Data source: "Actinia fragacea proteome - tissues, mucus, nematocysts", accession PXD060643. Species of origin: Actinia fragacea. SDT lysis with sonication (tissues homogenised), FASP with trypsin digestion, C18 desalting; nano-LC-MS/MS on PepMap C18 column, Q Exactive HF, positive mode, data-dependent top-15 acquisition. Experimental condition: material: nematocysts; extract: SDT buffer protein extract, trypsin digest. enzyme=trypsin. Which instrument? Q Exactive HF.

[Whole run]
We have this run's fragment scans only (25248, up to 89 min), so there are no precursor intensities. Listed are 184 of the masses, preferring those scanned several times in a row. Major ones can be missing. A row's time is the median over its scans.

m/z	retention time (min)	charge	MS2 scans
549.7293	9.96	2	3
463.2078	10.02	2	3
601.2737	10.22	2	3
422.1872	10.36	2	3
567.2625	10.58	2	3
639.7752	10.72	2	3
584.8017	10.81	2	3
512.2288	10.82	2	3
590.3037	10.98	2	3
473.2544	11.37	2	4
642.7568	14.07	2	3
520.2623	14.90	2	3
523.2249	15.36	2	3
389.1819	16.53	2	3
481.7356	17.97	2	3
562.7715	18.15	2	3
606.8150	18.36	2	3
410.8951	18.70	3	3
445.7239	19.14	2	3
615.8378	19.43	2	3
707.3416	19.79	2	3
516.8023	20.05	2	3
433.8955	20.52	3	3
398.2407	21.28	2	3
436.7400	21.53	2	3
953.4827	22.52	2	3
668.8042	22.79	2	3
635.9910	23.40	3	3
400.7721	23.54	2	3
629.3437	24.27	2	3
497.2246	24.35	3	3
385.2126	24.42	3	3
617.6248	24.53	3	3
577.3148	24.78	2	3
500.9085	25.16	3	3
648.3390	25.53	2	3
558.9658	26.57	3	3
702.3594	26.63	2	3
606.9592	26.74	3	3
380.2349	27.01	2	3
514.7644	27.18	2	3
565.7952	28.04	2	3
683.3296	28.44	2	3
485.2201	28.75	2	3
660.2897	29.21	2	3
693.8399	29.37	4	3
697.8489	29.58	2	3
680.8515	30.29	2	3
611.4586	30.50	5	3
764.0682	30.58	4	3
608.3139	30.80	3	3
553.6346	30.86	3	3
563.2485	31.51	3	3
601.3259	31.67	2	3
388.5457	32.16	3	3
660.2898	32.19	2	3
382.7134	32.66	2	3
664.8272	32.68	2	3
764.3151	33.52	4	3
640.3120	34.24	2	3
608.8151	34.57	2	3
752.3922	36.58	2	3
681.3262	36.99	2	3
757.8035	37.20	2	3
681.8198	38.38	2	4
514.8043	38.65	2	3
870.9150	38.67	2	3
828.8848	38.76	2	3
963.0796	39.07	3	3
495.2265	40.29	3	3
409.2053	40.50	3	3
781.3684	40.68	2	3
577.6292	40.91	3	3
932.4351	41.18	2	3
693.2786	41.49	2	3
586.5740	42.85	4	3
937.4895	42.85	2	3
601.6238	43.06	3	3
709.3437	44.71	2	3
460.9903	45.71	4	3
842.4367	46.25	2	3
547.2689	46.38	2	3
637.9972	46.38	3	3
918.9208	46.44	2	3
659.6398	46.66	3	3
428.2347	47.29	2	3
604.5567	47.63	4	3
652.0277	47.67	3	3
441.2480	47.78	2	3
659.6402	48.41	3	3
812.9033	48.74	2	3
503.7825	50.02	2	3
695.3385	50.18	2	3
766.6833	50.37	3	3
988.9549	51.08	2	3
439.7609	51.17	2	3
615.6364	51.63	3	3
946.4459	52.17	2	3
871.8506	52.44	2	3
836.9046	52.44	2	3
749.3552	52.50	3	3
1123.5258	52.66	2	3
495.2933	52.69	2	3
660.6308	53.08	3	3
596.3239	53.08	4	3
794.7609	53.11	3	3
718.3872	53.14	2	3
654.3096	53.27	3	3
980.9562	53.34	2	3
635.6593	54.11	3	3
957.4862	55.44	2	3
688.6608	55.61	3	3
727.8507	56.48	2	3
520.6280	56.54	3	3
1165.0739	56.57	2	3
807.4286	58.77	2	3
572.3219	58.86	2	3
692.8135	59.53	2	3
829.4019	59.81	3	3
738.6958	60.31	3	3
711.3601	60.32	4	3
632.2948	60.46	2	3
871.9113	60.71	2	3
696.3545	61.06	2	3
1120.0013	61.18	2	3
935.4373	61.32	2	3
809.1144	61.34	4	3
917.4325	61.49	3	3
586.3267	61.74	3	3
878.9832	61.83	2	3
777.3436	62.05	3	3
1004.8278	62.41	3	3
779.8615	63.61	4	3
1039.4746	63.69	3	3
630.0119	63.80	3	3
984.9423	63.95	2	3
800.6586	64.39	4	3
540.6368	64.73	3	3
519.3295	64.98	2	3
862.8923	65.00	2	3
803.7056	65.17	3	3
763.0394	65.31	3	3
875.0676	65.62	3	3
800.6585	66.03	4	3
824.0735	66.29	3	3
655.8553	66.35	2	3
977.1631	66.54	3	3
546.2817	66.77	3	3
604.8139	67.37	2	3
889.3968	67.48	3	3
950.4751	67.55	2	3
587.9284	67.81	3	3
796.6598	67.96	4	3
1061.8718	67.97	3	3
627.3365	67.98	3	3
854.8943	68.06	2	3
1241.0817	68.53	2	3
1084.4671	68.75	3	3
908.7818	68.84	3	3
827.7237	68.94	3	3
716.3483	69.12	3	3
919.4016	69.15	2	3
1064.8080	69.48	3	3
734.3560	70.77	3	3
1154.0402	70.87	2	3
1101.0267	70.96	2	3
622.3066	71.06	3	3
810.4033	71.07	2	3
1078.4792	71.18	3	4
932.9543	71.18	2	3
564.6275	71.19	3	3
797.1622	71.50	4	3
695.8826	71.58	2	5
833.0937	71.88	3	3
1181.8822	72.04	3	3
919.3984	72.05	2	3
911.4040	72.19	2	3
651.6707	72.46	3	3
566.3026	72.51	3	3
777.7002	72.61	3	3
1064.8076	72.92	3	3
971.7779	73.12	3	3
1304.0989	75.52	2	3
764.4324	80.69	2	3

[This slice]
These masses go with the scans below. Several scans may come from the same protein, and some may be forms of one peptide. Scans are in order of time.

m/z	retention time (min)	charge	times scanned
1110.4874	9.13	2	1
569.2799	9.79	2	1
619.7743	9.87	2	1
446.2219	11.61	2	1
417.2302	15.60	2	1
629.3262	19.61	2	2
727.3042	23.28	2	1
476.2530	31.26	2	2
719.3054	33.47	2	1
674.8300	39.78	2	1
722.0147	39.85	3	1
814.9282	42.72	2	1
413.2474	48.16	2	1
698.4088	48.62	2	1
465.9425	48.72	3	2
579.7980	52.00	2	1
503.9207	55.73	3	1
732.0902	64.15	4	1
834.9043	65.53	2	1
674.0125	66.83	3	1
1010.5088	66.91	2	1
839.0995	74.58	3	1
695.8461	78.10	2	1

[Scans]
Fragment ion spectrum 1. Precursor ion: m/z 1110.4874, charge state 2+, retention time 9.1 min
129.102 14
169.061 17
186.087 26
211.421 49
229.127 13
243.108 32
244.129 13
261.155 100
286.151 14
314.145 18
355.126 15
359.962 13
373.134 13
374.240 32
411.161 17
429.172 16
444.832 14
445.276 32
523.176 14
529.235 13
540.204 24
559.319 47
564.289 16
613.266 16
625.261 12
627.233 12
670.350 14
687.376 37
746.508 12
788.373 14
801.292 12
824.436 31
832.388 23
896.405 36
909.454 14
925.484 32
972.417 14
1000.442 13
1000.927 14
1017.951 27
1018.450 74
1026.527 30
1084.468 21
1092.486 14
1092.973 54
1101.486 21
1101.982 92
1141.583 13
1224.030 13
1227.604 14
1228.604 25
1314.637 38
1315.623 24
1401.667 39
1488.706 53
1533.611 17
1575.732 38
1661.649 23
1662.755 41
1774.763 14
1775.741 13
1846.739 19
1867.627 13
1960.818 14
ID: GQGADESSSSSSNTTHQNAINK [firm]
Ion assignments: 129.10 (y1-H2O), 169.06 (b2-NH3), 186.09 (b2), 243.11 (b3), 244.13 (y2-NH3), 261.16 (y2), 286.15 (a4), 314.15 (b4), 373.13 (int GADE), 374.24 (y3), 411.16 (b5-H2O), 429.17 (b5), 445.28 (y4), 540.20 (b6-H2O), 559.32 (y5), 627.23 (b7-H2O), 670.35 (y6-NH3), 687.38 (y6), 788.37 (y15^2+), 801.29 (b9-H2O), 824.44 (y7), 896.41 (y17^2+), 925.48 (y8), 1017.95 (y20^2+), 1026.53 (y9), 1101.49 (precursor-H2O^2+), 1101.98 (precursor-NH3^2+), 1227.60 (y11), 1314.64 (y12), 1401.67 (y13), 1488.71 (y14), 1533.61 (b16), 1575.73 (y15), 1661.65 (b17), 1662.76 (y16), 1846.74 (b19)

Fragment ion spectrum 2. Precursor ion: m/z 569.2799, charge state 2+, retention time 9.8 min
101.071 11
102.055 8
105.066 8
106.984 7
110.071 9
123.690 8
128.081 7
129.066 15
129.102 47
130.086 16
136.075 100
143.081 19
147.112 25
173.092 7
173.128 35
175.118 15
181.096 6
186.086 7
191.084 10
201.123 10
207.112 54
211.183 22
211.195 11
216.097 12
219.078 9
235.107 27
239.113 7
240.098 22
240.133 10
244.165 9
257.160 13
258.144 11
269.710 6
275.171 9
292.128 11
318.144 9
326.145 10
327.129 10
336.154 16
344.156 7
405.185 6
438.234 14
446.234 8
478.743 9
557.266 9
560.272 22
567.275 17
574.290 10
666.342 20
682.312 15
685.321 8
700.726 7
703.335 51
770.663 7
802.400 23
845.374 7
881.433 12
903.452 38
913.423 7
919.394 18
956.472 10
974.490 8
ID: QQSQVEYQK [firm]
Ion assignments: 101.07 (a1), 102.06 (immonium E), 129.10 (y1-H2O), 130.09 (y1-NH3), 136.08 (immonium Y), 147.11 (y1), 239.11 (b2-H2O), 240.10 (b2-NH3), 257.16 (y2-H2O), 258.14 (y2-NH3), 275.17 (y2), 326.15 (b3-H2O), 327.13 (b3-NH3), 344.16 (b3), 438.23 (y3), 560.27 (precursor-H2O^2+), 567.28 (y4), 666.34 (y5), 682.31 (b6-H2O), 845.37 (b7-H2O), 881.43 (y7)

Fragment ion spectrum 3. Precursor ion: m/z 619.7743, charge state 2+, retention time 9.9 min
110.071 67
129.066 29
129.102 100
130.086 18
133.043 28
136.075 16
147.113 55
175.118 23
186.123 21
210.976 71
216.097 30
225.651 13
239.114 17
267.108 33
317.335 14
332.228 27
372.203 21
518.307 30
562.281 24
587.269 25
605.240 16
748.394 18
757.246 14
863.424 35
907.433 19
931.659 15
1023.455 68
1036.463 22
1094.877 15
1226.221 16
ID: TNC[Carbamidomethyl]DTEWGKK [firm]
Ion assignments: 129.10 (y1-H2O), 130.09 (y1-NH3), 133.04 (immonium C(cam)), 147.11 (y1), 216.10 (b2), 332.23 (y3), 372.20 (int WGK), 518.31 (y4), 748.39 (y6), 863.42 (y7), 1023.46 (y8)

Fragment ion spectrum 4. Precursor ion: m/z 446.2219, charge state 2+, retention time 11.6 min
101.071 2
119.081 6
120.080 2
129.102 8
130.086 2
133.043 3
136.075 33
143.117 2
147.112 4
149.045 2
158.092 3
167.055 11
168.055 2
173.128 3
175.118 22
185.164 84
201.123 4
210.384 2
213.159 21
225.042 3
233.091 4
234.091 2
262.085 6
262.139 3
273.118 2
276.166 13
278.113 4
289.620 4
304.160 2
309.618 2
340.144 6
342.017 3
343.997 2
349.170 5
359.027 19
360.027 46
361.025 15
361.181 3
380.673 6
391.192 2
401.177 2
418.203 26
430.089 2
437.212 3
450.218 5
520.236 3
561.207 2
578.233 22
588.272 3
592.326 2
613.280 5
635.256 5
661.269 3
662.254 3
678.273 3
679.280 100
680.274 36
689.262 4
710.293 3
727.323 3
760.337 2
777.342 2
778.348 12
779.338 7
ID: LVTC[Carbamidomethyl]GADR [firm]
Ion assignments: 133.04 (immonium C(cam)), 158.09 (y1-NH3), 173.13 (int VT-CO), 175.12 (y1), 185.16 (a2), 201.12 (int VT), 213.16 (b2), 234.09 (int TC[Carbamidomethyl]-CO), 262.09 (int TC[Carbamidomethyl]), 273.12 (y2-NH3), 289.62 (y5^2+), 340.14 (y6^2+), 361.18 (y3), 380.67 (y7-H2O^2+), 401.18 (y4-NH3), 418.20 (y4), 437.21 (precursor-H2O^2+), 561.21 (y5-NH3), 578.23 (y5), 661.27 (y6-H2O), 662.25 (y6-NH3), 679.28 (y6), 760.34 (y7-H2O), 778.35 (y7)

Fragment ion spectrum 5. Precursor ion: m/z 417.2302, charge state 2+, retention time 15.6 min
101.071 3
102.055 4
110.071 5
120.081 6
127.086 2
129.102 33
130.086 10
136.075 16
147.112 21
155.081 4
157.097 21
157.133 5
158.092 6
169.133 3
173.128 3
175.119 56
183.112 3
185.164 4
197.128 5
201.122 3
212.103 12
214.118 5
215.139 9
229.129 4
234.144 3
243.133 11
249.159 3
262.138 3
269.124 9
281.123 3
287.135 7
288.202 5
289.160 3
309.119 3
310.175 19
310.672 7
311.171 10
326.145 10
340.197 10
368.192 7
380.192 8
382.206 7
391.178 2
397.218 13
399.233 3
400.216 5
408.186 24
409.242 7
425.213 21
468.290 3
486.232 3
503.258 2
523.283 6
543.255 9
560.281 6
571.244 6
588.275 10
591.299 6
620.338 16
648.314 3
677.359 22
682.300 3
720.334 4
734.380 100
ID: VGGPNVYK [firm]
Ion assignments: 127.09 (int GP-CO), 129.10 (a2), 130.09 (y1-NH3), 136.08 (immonium Y), 147.11 (y1), 155.08 (int GP), 157.10 (b2), 212.10 (int PN), 214.12 (b3), 269.12 (int GPN), 310.18 (y2), 310.67 (y5^2+), 311.17 (b4), 326.15 (int GGPN), 368.19 (int GPNV), 397.22 (a5), 408.19 (b5-NH3), 409.24 (y3), 425.21 (b5), 523.28 (y4), 620.34 (y5), 677.36 (y6), 734.38 (y7)

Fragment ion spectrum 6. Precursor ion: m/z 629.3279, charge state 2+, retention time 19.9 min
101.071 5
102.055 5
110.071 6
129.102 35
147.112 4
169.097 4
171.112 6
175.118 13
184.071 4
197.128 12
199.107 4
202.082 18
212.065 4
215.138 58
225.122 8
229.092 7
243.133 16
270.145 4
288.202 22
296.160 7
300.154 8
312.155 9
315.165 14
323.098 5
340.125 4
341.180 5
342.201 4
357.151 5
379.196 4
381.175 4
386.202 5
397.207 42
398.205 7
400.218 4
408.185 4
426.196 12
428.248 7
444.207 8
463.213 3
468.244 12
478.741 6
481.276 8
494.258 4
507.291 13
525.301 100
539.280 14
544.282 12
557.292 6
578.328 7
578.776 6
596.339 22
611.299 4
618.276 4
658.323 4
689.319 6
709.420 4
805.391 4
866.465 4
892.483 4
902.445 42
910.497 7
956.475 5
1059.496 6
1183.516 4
ID: none found

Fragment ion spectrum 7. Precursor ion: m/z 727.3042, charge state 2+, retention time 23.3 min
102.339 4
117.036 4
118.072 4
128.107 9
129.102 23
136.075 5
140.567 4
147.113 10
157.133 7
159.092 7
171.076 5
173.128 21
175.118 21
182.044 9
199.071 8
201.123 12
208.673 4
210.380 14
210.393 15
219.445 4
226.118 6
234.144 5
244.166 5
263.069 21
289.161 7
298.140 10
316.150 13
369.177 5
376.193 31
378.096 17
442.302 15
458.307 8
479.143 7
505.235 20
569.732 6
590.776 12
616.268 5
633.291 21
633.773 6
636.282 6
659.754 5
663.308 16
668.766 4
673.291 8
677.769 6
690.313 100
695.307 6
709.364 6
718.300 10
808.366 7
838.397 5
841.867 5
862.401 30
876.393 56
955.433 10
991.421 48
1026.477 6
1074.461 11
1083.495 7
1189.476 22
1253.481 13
ID: VTDM[Oxidation]DWGQESNR [firm]
Ion assignments: 159.09 (immonium W), 173.13 (a2), 175.12 (y1), 201.12 (b2), 263.07 (int DM[Oxidation]), 289.16 (y2), 298.14 (b3-H2O), 316.15 (b3), 376.19 (y3), 378.10 (int DM[Oxidation]D), 479.14 (int TDM[Oxidation]D), 505.24 (y4), 569.73 (y9^2+), 616.27 (y5-NH3), 633.29 (y5), 668.77 (y11-H2O^2+), 673.29 (y6-NH3), 677.77 (y11^2+), 690.31 (y6), 695.31 (precursor-CH4SO^2+), 718.30 (precursor-H2O^2+), 876.39 (y7), 991.42 (y8), 1074.46 (y9-CH4SO), 1189.48 (y10-CH4SO), 1253.48 (y10)

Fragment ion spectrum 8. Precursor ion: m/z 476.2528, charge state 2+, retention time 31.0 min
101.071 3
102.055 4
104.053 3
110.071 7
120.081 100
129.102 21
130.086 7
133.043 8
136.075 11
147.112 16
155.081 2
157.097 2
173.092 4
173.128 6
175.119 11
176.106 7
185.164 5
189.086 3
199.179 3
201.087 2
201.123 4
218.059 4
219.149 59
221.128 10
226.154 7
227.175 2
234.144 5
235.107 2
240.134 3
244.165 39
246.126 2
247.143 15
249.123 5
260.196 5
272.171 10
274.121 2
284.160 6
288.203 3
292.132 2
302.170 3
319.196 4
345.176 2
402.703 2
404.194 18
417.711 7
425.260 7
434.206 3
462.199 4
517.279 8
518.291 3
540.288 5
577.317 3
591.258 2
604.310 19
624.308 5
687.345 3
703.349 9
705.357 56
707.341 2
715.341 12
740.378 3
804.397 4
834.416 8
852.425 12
ID: FVTSGIDGR [fair]
Ion assignments: 120.08 (immonium F), 173.13 (int VT-CO), 175.12 (y1), 189.09 (int TS), 201.12 (int VT), 219.15 (a2), 247.14 (b2), 517.28 (y5), 604.31 (y6), 687.35 (y7-H2O), 705.36 (y7)

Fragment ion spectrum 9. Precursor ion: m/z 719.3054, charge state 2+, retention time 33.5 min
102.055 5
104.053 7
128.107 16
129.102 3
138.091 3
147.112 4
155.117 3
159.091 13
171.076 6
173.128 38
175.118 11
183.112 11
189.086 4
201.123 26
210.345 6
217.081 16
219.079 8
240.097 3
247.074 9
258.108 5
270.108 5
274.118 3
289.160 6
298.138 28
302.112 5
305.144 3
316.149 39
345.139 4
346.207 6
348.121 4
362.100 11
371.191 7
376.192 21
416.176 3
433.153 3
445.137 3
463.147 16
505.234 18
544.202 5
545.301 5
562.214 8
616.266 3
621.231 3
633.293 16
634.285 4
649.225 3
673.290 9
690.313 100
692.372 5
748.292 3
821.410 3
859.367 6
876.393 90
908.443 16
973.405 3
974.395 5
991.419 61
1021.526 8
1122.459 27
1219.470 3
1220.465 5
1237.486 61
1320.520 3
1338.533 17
Compared with scan 7, the neutral mass is about 16.00 Da lighter. Recurring here: scan 7's y1, y2, y3, y4, y5, y6, y7 and y8. Moved by the same mass: that scan's y10 to 1237.49.
ID: VTDMDWGQESNR [firm]
Ion assignments: 102.06 (immonium E), 104.05 (immonium M), 159.09 (immonium W), 173.13 (a2), 175.12 (y1), 183.11 (b2-H2O), 189.09 (int TD-CO), 201.12 (b2), 217.08 (int TD), 219.08 (int DM-CO), 240.10 (int QE-H2O), 247.07 (int DM), 258.11 (int QE), 274.12 (int DW-CO), 289.16 (y2), 298.14 (b3-H2O), 302.11 (int DW), 316.15 (b3), 345.14 (int QES), 348.12 (int TDM), 362.10 (int DMD), 376.19 (y3), 433.15 (int MDW), 463.15 (int TDMD), 505.23 (y4), 544.20 (b5-H2O), 562.21 (b5), 616.27 (y5-NH3), 633.29 (y5), 673.29 (y6-NH3), 690.31 (y6), 748.29 (b6), 859.37 (y7-NH3), 876.39 (y7), 973.41 (y8-H2O), 974.40 (y8-NH3), 991.42 (y8), 1122.46 (y9), 1219.47 (y10-H2O), 1220.47 (y10-NH3), 1237.49 (y10), 1320.52 (y11-H2O), 1338.53 (y11)

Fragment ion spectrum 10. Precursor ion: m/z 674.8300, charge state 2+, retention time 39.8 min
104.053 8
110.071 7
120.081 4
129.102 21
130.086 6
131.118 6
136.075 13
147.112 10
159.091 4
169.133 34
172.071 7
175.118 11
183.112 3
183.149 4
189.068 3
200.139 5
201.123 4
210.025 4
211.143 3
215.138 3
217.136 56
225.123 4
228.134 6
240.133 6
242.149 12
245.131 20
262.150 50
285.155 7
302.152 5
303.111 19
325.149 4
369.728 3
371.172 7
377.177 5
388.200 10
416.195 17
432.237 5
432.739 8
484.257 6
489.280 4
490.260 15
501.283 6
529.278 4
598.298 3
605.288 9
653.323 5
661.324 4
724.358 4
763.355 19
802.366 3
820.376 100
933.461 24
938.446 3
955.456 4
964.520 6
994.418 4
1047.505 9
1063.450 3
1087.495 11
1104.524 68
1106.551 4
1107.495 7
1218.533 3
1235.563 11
ID: IMGNLGSADIDSR [firm]
Ion assignments: 104.05 (immonium M), 172.07 (int GN), 175.12 (y1), 189.07 (int MG), 200.14 (int NL-CO), 217.14 (a2), 228.13 (int NL), 245.13 (b2), 262.15 (y2), 285.16 (int GNL), 302.15 (b3), 303.11 (int MGN), 377.18 (y3), 388.20 (a4), 416.20 (b4), 490.26 (y4), 501.28 (a5), 529.28 (b5), 605.29 (y5), 763.36 (y7), 802.37 (y8-H2O), 820.38 (y8), 933.46 (y9), 955.46 (b10-NH3), 1047.51 (y10), 1087.50 (b11), 1104.52 (y11), 1218.53 (y12-NH3), 1235.56 (y12)

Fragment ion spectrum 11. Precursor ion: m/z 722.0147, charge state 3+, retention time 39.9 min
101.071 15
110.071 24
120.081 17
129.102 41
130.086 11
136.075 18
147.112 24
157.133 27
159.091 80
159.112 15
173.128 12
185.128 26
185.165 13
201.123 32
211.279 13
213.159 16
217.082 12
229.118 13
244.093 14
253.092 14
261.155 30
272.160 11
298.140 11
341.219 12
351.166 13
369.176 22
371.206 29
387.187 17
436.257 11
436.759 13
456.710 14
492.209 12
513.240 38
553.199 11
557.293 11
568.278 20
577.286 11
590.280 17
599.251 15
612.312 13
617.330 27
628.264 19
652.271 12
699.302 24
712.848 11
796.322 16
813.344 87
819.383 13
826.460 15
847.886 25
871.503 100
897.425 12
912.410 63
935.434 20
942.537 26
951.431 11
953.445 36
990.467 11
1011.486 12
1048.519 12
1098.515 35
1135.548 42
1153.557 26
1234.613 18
ID: LAWVGHDSSISVVNADHDNK [good]
Ion assignments: 110.07 (immonium H), 129.10 (y1-H2O), 130.09 (y1-NH3), 147.11 (y1), 157.13 (a2), 159.09 (immonium W), 173.13 (int SI-CO), 185.13 (b2), 201.12 (int SI), 253.09 (int HD), 261.16 (y2), 371.21 (b3), 456.71 (y8^2+), 513.24 (y4), 568.28 (b11-H2O^2+), 577.29 (b11^2+), 628.26 (y5), 699.30 (y6), 796.32 (y7-NH3), 813.34 (y7), 819.38 (y15^2+), 847.89 (y16^2+), 897.43 (y17^2+), 912.41 (y8), 935.43 (b9-H2O), 953.45 (b9), 990.47 (y18^2+), 1011.49 (y9), 1048.52 (b10-H2O), 1098.52 (y10), 1135.55 (b11-H2O), 1153.56 (b11), 1234.61 (b12-H2O)

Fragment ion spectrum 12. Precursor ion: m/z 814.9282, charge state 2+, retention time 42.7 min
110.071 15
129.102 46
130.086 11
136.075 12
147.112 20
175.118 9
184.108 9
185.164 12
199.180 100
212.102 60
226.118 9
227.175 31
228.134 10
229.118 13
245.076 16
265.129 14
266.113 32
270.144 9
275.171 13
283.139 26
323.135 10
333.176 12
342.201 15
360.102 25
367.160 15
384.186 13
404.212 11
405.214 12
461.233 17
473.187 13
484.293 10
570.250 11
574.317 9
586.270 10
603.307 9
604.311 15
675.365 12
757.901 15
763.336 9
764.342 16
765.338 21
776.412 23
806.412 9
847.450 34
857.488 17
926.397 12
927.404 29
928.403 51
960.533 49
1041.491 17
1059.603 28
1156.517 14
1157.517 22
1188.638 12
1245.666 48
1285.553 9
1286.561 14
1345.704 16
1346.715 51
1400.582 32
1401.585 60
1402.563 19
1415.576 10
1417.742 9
ID: unidentified

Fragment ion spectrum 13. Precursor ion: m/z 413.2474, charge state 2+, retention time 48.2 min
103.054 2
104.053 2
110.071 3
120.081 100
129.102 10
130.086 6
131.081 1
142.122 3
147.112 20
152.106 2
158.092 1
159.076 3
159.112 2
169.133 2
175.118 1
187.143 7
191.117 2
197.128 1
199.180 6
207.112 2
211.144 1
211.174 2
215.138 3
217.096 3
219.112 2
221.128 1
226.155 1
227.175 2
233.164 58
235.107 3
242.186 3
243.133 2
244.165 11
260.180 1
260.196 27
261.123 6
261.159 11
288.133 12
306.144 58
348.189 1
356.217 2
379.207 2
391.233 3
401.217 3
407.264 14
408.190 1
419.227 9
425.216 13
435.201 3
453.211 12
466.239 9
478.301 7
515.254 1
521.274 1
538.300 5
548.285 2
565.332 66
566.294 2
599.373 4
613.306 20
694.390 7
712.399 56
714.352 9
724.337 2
ID: IFSAFIK [firm]
Ion assignments: 120.08 (immonium F), 129.10 (y1-H2O), 130.09 (y1-NH3), 131.08 (int SA-CO), 147.11 (y1), 159.08 (int SA), 191.12 (int AF-CO), 207.11 (int FS-CO), 217.10 (int FS-H2O), 219.11 (int AF), 233.16 (a2), 235.11 (int FS), 242.19 (y2-H2O), 260.20 (y2), 261.16 (b2), 288.13 (int FSA-H2O), 306.14 (int FSA), 348.19 (b3), 391.23 (a4), 401.22 (b4-H2O), 407.26 (y3), 419.23 (b4), 453.21 (int FSAF), 478.30 (y4), 538.30 (a5), 548.29 (b5-H2O), 565.33 (y5), 566.29 (b5), 694.39 (y6-H2O), 712.40 (y6)
Probable co-eluting peptide: LTFSFGR (2+, m/z 414.22): 175.12 (y1), 215.14 (b2), 379.21 (y3), 466.24 (y4), 613.31 (y5), 714.35 (y6)

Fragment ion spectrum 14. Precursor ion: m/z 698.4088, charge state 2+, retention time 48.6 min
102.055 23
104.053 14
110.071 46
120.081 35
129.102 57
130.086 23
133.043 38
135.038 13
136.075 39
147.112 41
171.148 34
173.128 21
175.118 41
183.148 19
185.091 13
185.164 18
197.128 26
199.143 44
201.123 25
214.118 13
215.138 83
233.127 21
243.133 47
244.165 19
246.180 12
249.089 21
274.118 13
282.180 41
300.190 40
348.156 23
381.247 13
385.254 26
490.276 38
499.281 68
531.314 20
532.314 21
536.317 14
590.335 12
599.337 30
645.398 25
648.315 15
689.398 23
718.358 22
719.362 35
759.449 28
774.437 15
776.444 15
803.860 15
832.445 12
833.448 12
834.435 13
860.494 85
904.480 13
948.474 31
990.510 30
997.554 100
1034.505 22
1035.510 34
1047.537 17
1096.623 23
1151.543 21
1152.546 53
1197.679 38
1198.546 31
ID: VVTVHTNFLPLR [firm]
Ion assignments: 110.07 (immonium H), 120.08 (immonium F), 171.15 (a2), 173.13 (int VT-CO), 175.12 (y1), 199.14 (b2), 201.12 (int VT), 282.18 (b3-H2O), 300.19 (b3), 381.25 (b4-H2O), 385.25 (y3), 490.28 (y8-H2O^2+), 499.28 (y8^2+), 536.32 (b5), 590.34 (y10-H2O^2+), 599.34 (y10^2+), 689.40 (precursor-H2O^2+), 759.45 (y6), 860.49 (y7), 997.55 (y8), 1096.62 (y9), 1197.68 (y10)

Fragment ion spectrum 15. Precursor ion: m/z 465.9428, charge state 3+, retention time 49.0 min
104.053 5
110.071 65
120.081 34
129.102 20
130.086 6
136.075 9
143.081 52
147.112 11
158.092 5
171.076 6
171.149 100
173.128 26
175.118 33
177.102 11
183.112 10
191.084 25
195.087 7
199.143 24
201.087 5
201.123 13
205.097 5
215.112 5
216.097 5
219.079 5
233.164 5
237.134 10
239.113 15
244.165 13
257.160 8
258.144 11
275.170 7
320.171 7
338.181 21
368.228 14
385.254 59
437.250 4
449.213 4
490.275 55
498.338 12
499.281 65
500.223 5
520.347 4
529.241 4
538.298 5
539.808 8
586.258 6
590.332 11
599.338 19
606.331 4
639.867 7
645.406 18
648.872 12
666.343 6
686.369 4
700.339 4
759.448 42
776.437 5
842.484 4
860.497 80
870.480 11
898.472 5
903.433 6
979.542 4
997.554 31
Same neutral mass as scan 14, in a different charge state and at about the same time. Shared peaks include that scan's b2, y1, y3, y6, y7, y8, y8^2+ and y10^2+.
ID: VVTVHTNFLPLR [firm]
Ion assignments: 110.07 (immonium H), 120.08 (immonium F), 158.09 (y1-NH3), 171.15 (a2), 173.13 (int VT-CO), 175.12 (y1), 183.11 (int VT-H2O), 199.14 (b2), 201.12 (int VT), 216.10 (int TN), 237.13 (int VH), 239.11 (int HT), 320.17 (int TVH-H2O), 338.18 (int TVH), 368.23 (y3-NH3), 385.25 (y3), 437.25 (int VTVH), 490.28 (y8-H2O^2+), 498.34 (y4), 499.28 (y8^2+), 500.22 (int HTNF), 539.81 (y9-H2O^2+), 590.33 (y10-H2O^2+), 599.34 (y10^2+), 639.87 (y11-H2O^2+), 645.41 (y5), 648.87 (y11^2+), 759.45 (y6), 842.48 (y7-H2O), 860.50 (y7), 870.48 (a8), 898.47 (b8), 979.54 (y8-H2O), 997.55 (y8)

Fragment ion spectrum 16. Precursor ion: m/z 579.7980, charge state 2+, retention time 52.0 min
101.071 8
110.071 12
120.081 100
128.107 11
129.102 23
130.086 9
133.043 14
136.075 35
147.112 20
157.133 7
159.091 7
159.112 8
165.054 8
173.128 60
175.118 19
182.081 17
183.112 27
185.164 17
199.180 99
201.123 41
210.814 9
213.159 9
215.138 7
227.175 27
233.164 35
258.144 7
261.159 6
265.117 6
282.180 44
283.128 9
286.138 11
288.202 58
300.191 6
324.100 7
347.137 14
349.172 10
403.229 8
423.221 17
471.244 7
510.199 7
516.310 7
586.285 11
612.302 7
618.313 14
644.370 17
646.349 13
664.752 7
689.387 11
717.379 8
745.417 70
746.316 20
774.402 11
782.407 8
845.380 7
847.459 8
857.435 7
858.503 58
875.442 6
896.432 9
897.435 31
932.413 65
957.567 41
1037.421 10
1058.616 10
ID: LISVC[Carbamidomethyl]YFEK [firm]
Ion assignments: 120.08 (immonium F), 129.10 (y1-H2O), 130.09 (y1-NH3), 133.04 (immonium C(cam)), 136.08 (immonium Y), 147.11 (y1), 199.18 (a2), 227.18 (b2), 258.14 (y2-H2O), 347.14 (int SVC[Carbamidomethyl]), 423.22 (y3), 510.20 (int SVC[Carbamidomethyl]Y), 586.29 (y4), 746.32 (y5), 845.38 (y6), 932.41 (y7)
Probable co-eluting peptide: VTVITQIDLR (2+, m/z 579.35): 175.12 (y1), 201.12 (b2), 288.20 (y2), 300.19 (b3), 403.23 (y3), 516.31 (y4), 644.37 (y5), 745.42 (y6), 858.50 (y7), 957.57 (y8), 1058.62 (y9)

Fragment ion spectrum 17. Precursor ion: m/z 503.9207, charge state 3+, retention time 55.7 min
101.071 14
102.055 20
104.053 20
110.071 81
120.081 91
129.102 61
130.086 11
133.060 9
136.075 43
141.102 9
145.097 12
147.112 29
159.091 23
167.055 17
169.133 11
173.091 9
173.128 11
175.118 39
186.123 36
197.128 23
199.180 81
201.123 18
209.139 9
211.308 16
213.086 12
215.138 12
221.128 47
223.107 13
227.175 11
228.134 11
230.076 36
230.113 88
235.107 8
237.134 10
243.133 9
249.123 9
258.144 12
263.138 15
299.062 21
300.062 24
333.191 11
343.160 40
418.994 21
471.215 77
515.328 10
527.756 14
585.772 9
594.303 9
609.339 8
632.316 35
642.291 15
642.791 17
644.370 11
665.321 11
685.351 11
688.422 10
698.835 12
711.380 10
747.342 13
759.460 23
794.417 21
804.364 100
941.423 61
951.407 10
ID: LLNDIHGDFYFR [firm]
Ion assignments: 110.07 (immonium H), 120.08 (immonium F), 136.08 (immonium Y), 175.12 (y1), 199.18 (a2), 227.18 (b2), 228.13 (int LN), 230.08 (int ND), 343.16 (int LND), 471.22 (y7^2+), 527.76 (y8^2+), 632.32 (y4), 642.29 (y10^2+), 642.79 (y10^2+ 13C), 698.84 (y11^2+), 747.34 (y5), 804.36 (y6), 941.42 (y7)

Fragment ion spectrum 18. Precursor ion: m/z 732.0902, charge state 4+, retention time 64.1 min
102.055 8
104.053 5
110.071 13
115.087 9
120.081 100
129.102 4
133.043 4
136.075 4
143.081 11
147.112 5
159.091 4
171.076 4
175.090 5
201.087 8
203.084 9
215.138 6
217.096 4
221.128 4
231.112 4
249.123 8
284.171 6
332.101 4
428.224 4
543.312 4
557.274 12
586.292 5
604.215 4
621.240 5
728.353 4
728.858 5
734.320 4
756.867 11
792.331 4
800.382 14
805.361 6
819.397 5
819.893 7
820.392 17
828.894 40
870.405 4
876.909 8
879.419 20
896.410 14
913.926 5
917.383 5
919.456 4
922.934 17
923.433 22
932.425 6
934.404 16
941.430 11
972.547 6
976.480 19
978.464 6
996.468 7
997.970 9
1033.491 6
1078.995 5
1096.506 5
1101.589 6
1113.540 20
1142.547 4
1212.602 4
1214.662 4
ID: AAFGNC[Carbamidomethyl]LAEFSTGSGGWVHGVSFSASGHK [firm]
Ion assignments: 102.06 (immonium E), 110.07 (immonium H), 115.09 (a2), 120.08 (immonium F), 129.10 (y1-H2O), 133.04 (immonium C(cam)), 143.08 (b2), 147.11 (y1), 159.09 (immonium W), 201.09 (int AE), 284.17 (y2), 332.10 (int GNC[Carbamidomethyl]), 428.22 (y4), 557.27 (y11^2+), 586.29 (y6), 604.22 (b6-NH3), 621.24 (b6), 728.35 (y14^2+), 728.86 (y14^2+ 13C), 734.32 (b7), 756.87 (y15^2+), 800.38 (y16^2+), 805.36 (b8), 819.89 (y17-H2O^2+), 820.39 (y8), 828.89 (y17^2+), 870.41 (y18-H2O^2+), 879.42 (y18^2+), 913.93 (y19-H2O^2+), 917.38 (b9-NH3), 919.46 (y9), 922.93 (y19^2+), 923.43 (y19^2+ 13C), 934.40 (b9), 976.48 (y10), 996.47 (y20^2+), 1096.51 (y22^2+), 1113.54 (y11), 1212.60 (y12)

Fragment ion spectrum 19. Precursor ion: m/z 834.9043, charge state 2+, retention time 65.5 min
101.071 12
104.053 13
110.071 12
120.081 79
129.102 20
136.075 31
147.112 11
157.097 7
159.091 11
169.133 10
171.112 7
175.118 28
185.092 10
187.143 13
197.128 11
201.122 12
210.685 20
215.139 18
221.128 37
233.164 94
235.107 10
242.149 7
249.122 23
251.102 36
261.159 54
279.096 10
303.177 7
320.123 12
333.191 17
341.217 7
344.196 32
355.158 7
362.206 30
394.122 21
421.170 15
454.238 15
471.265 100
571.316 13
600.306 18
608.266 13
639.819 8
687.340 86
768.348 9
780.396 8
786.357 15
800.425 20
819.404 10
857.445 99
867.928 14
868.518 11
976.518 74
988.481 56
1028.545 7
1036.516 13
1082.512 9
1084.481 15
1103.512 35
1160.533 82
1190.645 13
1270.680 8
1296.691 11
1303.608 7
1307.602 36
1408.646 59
ID: FITFGDMGISEPAQR [firm]
Ion assignments: 101.07 (immonium Q), 104.05 (immonium M), 120.08 (immonium F), 171.11 (int GI), 175.12 (y1), 187.14 (int IT-CO), 197.13 (int IT-H2O), 201.12 (int IS), 215.14 (int IT), 221.13 (int TF-CO), 233.16 (a2), 249.12 (int TF), 261.16 (b2), 303.18 (y2), 320.12 (int FGD), 344.20 (b3-H2O), 362.21 (b3), 421.17 (int TFGD), 454.24 (y4-NH3), 471.27 (y4), 600.31 (y5), 687.34 (y6), 800.43 (y7), 857.45 (y8), 988.48 (y9), 1103.51 (y10), 1160.53 (y11), 1307.60 (y12), 1408.65 (y13)

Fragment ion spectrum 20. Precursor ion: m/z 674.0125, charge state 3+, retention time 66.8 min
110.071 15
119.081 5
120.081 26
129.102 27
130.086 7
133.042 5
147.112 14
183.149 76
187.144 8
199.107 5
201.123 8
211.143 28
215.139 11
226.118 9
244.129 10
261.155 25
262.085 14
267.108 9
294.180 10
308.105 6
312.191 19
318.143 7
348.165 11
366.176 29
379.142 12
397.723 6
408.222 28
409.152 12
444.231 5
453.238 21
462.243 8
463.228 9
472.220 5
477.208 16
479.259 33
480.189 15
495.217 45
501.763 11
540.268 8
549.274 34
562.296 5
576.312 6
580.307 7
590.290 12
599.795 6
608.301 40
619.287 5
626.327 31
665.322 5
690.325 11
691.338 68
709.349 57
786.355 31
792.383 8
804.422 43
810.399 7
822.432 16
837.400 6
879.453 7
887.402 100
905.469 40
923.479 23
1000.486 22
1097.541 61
ID: EVHELTITPITC[Carbamidomethyl]FAFNK [firm]
Ion assignments: 110.07 (immonium H), 120.08 (immonium F), 129.10 (y1-H2O), 130.09 (y1-NH3), 133.04 (immonium C(cam)), 147.11 (y1), 183.15 (int PI-CO), 187.14 (int LT-CO), 199.11 (int TP), 201.12 (a2), 211.14 (int PI), 215.14 (int LT), 244.13 (y2-NH3), 261.16 (y2), 262.09 (int TC[Carbamidomethyl]), 267.11 (int HE), 294.18 (int ITP-H2O), 308.11 (int C[Carbamidomethyl]F), 312.19 (int ITP), 348.17 (b3-H2O), 366.18 (b3), 379.14 (int C[Carbamidomethyl]FA), 408.22 (y3), 409.15 (int TC[Carbamidomethyl]F), 453.24 (b8-H2O^2+), 462.24 (b8^2+), 472.22 (int PITC[Carbamidomethyl]), 477.21 (b4-H2O), 479.26 (y4), 480.19 (int TC[Carbamidomethyl]FA), 495.22 (b4), 501.76 (b9-H2O^2+), 540.27 (y9-H2O^2+), 549.27 (y9^2+), 580.31 (a5), 590.29 (b5-H2O), 599.80 (y10^2+), 608.30 (b5), 619.29 (int PITC[Carbamidomethyl]F), 626.33 (y5), 690.33 (int PITC[Carbamidomethyl]FA), 691.34 (b6-H2O), 709.35 (b6), 786.36 (y6), 804.42 (b7-H2O), 822.43 (b7), 887.40 (y7), 905.47 (b8-H2O), 923.48 (b8), 1000.49 (y8), 1097.54 (y9)

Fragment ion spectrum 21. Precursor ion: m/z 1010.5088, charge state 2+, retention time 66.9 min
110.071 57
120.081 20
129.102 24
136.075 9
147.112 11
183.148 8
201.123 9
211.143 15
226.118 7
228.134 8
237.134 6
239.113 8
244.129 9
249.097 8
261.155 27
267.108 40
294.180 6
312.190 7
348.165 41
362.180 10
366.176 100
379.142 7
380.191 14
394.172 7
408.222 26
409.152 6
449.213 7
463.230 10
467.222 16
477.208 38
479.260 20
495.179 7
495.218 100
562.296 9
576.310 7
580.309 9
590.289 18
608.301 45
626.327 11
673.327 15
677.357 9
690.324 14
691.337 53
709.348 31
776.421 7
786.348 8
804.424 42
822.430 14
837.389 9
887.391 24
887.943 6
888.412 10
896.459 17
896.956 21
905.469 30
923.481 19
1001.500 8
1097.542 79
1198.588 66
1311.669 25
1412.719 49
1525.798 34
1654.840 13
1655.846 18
The same neutral mass as scan 20, in a different charge state and at about the same time. The peaks in common include that scan's b7, b8, y1, y2, y3, y4, y5 and y9.
ID: EVHELTITPITC[Carbamidomethyl]FAFNK [good]
Ion assignments: 110.07 (immonium H), 120.08 (immonium F), 129.10 (y1-H2O), 147.11 (y1), 183.15 (int PI-CO), 201.12 (a2), 211.14 (int PI), 237.13 (int VH), 239.11 (int HE-CO), 244.13 (y2-NH3), 249.10 (int HE-H2O), 261.16 (y2), 267.11 (int HE), 294.18 (int ITP-H2O), 312.19 (int ITP), 348.17 (b3-H2O), 362.18 (int HEL-H2O), 366.18 (b3), 379.14 (int C[Carbamidomethyl]FA), 380.19 (int HEL), 408.22 (y3), 409.15 (int TC[Carbamidomethyl]F), 467.22 (a4), 477.21 (b4-H2O), 479.26 (y4), 495.22 (b4), 580.31 (a5), 590.29 (b5-H2O), 608.30 (b5), 626.33 (y5), 690.32 (int PITC[Carbamidomethyl]FA), 691.34 (b6-H2O), 709.35 (b6), 804.42 (b7-H2O), 822.43 (b7), 887.94 (y15-NH3^2+), 896.46 (y15^2+), 896.96 (y15^2+ 13C), 905.47 (b8-H2O), 923.48 (b8), 1001.50 (precursor-H2O^2+), 1097.54 (y9), 1198.59 (y10), 1311.67 (y11), 1412.72 (y12), 1525.80 (y13), 1654.84 (y14), 1655.85 (y14 13C)

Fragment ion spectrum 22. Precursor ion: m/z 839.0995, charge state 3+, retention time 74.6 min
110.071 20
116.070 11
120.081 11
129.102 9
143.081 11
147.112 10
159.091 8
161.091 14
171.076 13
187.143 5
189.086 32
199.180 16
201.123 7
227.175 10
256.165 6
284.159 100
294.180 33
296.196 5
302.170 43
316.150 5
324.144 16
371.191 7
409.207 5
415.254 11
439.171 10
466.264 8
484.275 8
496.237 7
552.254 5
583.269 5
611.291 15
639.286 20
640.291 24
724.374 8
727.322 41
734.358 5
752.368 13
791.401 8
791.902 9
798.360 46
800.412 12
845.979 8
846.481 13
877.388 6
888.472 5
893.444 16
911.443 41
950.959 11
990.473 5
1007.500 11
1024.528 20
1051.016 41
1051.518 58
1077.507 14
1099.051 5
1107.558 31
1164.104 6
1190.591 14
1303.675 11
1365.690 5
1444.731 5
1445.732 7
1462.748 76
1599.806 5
ID: STILSIDWHPNNLLLASGSSDFK [firm]
Ion assignments: 110.07 (immonium H), 120.08 (immonium F), 129.10 (y1-H2O), 147.11 (y1), 159.09 (immonium W), 161.09 (a2), 171.08 (b2-H2O), 189.09 (b2), 199.18 (int IL-CO), 201.12 (int LS), 227.18 (int IL), 284.16 (b3-H2O), 294.18 (y2), 302.17 (b3), 316.15 (int SID), 324.14 (int WH), 409.21 (y3), 415.25 (b4), 439.17 (int DWH), 484.28 (b5-H2O), 496.24 (y4), 552.25 (int IDWH), 583.27 (y5), 640.29 (y6), 727.32 (y7), 791.40 (y15-H2O^2+), 791.90 (y15-H2O^2+ 13C), 798.36 (y8), 800.41 (y15^2+), 893.44 (y16^2+), 911.44 (y9), 950.96 (y17^2+), 1007.50 (y18^2+), 1024.53 (y10), 1051.02 (y19^2+), 1051.52 (y19^2+ 13C), 1099.05 (y20-NH3^2+), 1107.56 (y20^2+), 1164.10 (y21^2+), 1365.69 (y13), 1444.73 (y14-H2O), 1445.73 (y14-NH3), 1462.75 (y14), 1599.81 (y15)

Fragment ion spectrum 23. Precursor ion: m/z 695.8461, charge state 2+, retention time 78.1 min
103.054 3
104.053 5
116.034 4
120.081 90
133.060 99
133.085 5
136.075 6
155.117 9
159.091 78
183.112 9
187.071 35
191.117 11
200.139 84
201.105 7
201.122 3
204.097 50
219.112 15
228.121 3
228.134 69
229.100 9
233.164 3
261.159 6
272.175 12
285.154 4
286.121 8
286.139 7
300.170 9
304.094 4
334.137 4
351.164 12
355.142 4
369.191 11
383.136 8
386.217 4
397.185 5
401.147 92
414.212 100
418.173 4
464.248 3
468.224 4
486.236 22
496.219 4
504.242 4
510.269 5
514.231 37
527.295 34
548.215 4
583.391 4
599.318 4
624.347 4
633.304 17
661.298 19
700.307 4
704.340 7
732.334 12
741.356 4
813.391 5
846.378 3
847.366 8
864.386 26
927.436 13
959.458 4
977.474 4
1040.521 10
ID: NIWLPMGDIFAN [firm]
Ion assignments: 104.05 (immonium M), 116.03 (y1-NH3), 120.08 (immonium F), 133.06 (y1), 159.09 (immonium W), 187.07 (y2-NH3), 191.12 (int FA-CO), 200.14 (a2), 201.11 (int PM-CO), 204.10 (y2), 219.11 (int FA), 228.13 (b2), 229.10 (int PM), 233.16 (int IF-CO), 261.16 (int IF), 272.18 (int IW-CO), 286.12 (int PMG), 286.14 (int GDI), 300.17 (int IW), 304.09 (int MGD), 334.14 (y3-NH3), 351.16 (y3), 386.22 (a3), 397.19 (b3-NH3), 401.15 (int PMGD), 414.21 (b3), 464.25 (y4), 510.27 (b4-NH3), 514.23 (int PMGDI), 527.30 (b4), 624.35 (b5), 661.30 (int PMGDIF), 846.38 (y8-H2O), 847.37 (y8-NH3), 864.39 (y8), 927.44 (b8), 959.46 (y9-H2O), 977.47 (y9), 1040.52 (b9)

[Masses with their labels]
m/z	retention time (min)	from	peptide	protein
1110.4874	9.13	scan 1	GQGADESSSSSSNTTHQNAINK	Actin-related protein 2/3 complex subunit (A0A6P8HNC4)
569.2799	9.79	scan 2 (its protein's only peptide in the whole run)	QQSQVEYQK	LIM and SH3 domain protein Lasp-like (A0A6P8J598) (rests on one peptide)
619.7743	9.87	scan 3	TNC[Carbamidomethyl]DTEWGKK	Actin-related protein 2/3 complex subunit (A0A6P8HNC4)
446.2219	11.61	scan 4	LVTC[Carbamidomethyl]GADR	Actin-related protein 2/3 complex subunit (A0A6P8HNC4)
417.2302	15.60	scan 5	VGGPNVYK	legumain (A0A6P8ICH8)
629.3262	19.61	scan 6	unknown	-
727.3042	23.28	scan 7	VTDM[Oxidation]DWGQESNR	Actin-related protein 2/3 complex subunit (A0A6P8HNC4)
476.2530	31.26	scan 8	FVTSGIDGR (uncertain)	Actin-related protein 2/3 complex subunit (A0A6P8HNC4), if the peptide is right
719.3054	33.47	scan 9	VTDMDWGQESNR	Actin-related protein 2/3 complex subunit (A0A6P8HNC4)
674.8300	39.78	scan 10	IMGNLGSADIDSR	Splicing factor 3B subunit 1 (A0A6P8HJB8)
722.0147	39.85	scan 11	LAWVGHDSSISVVNADHDNK	Actin-related protein 2/3 complex subunit (A0A6P8HNC4)
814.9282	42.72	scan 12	unknown	-
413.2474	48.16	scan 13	IFSAFIK	Actin-related protein 2/3 complex subunit (A0A6P8HNC4)
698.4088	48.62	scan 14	VVTVHTNFLPLR	Actin-related protein 2/3 complex subunit (A0A6P8HNC4)
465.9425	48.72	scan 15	VVTVHTNFLPLR	Actin-related protein 2/3 complex subunit (A0A6P8HNC4)
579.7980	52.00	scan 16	LISVC[Carbamidomethyl]YFEK	Actin-related protein 2/3 complex subunit (A0A6P8HNC4)
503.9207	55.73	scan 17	LLNDIHGDFYFR	Uncharacterized protein LOC116297536 (A0A6P8I1H7)
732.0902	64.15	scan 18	AAFGNC[Carbamidomethyl]LAEFSTGSGGWVHGVSFSASGHK	Actin-related protein 2/3 complex subunit (A0A6P8HNC4)
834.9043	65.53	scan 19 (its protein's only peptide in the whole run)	FITFGDMGISEPAQR	Purple acid phosphatase (A0A6P8IWZ3) (rests on one peptide)
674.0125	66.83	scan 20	EVHELTITPITC[Carbamidomethyl]FAFNK	Actin-related protein 2/3 complex subunit (A0A6P8HNC4)
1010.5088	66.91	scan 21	EVHELTITPITC[Carbamidomethyl]FAFNK	Actin-related protein 2/3 complex subunit (A0A6P8HNC4)
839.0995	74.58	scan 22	STILSIDWHPNNLLLASGSSDFK	Actin-related protein 2/3 complex subunit (A0A6P8HNC4)
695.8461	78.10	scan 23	NIWLPMGDIFAN	Aldehyde dehydrogenase family 16 member A1-like (A0A6P8HMS7)

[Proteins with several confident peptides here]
- Scans 1, 3, 4, 7, 9, 11, 13, 14, 15, 16, 18, 20, 21 and 22: 11 peptides of Actin-related protein 2/3 complex subunit (LOC116291185, A0A6P8HNC4, Actinia tenebrosa). These scans cover residues 5-21, 58-77, 122-130, 146-168, 171-177, 183-253 and 314-335 of its 376 residues. Scan 8 may belong here too.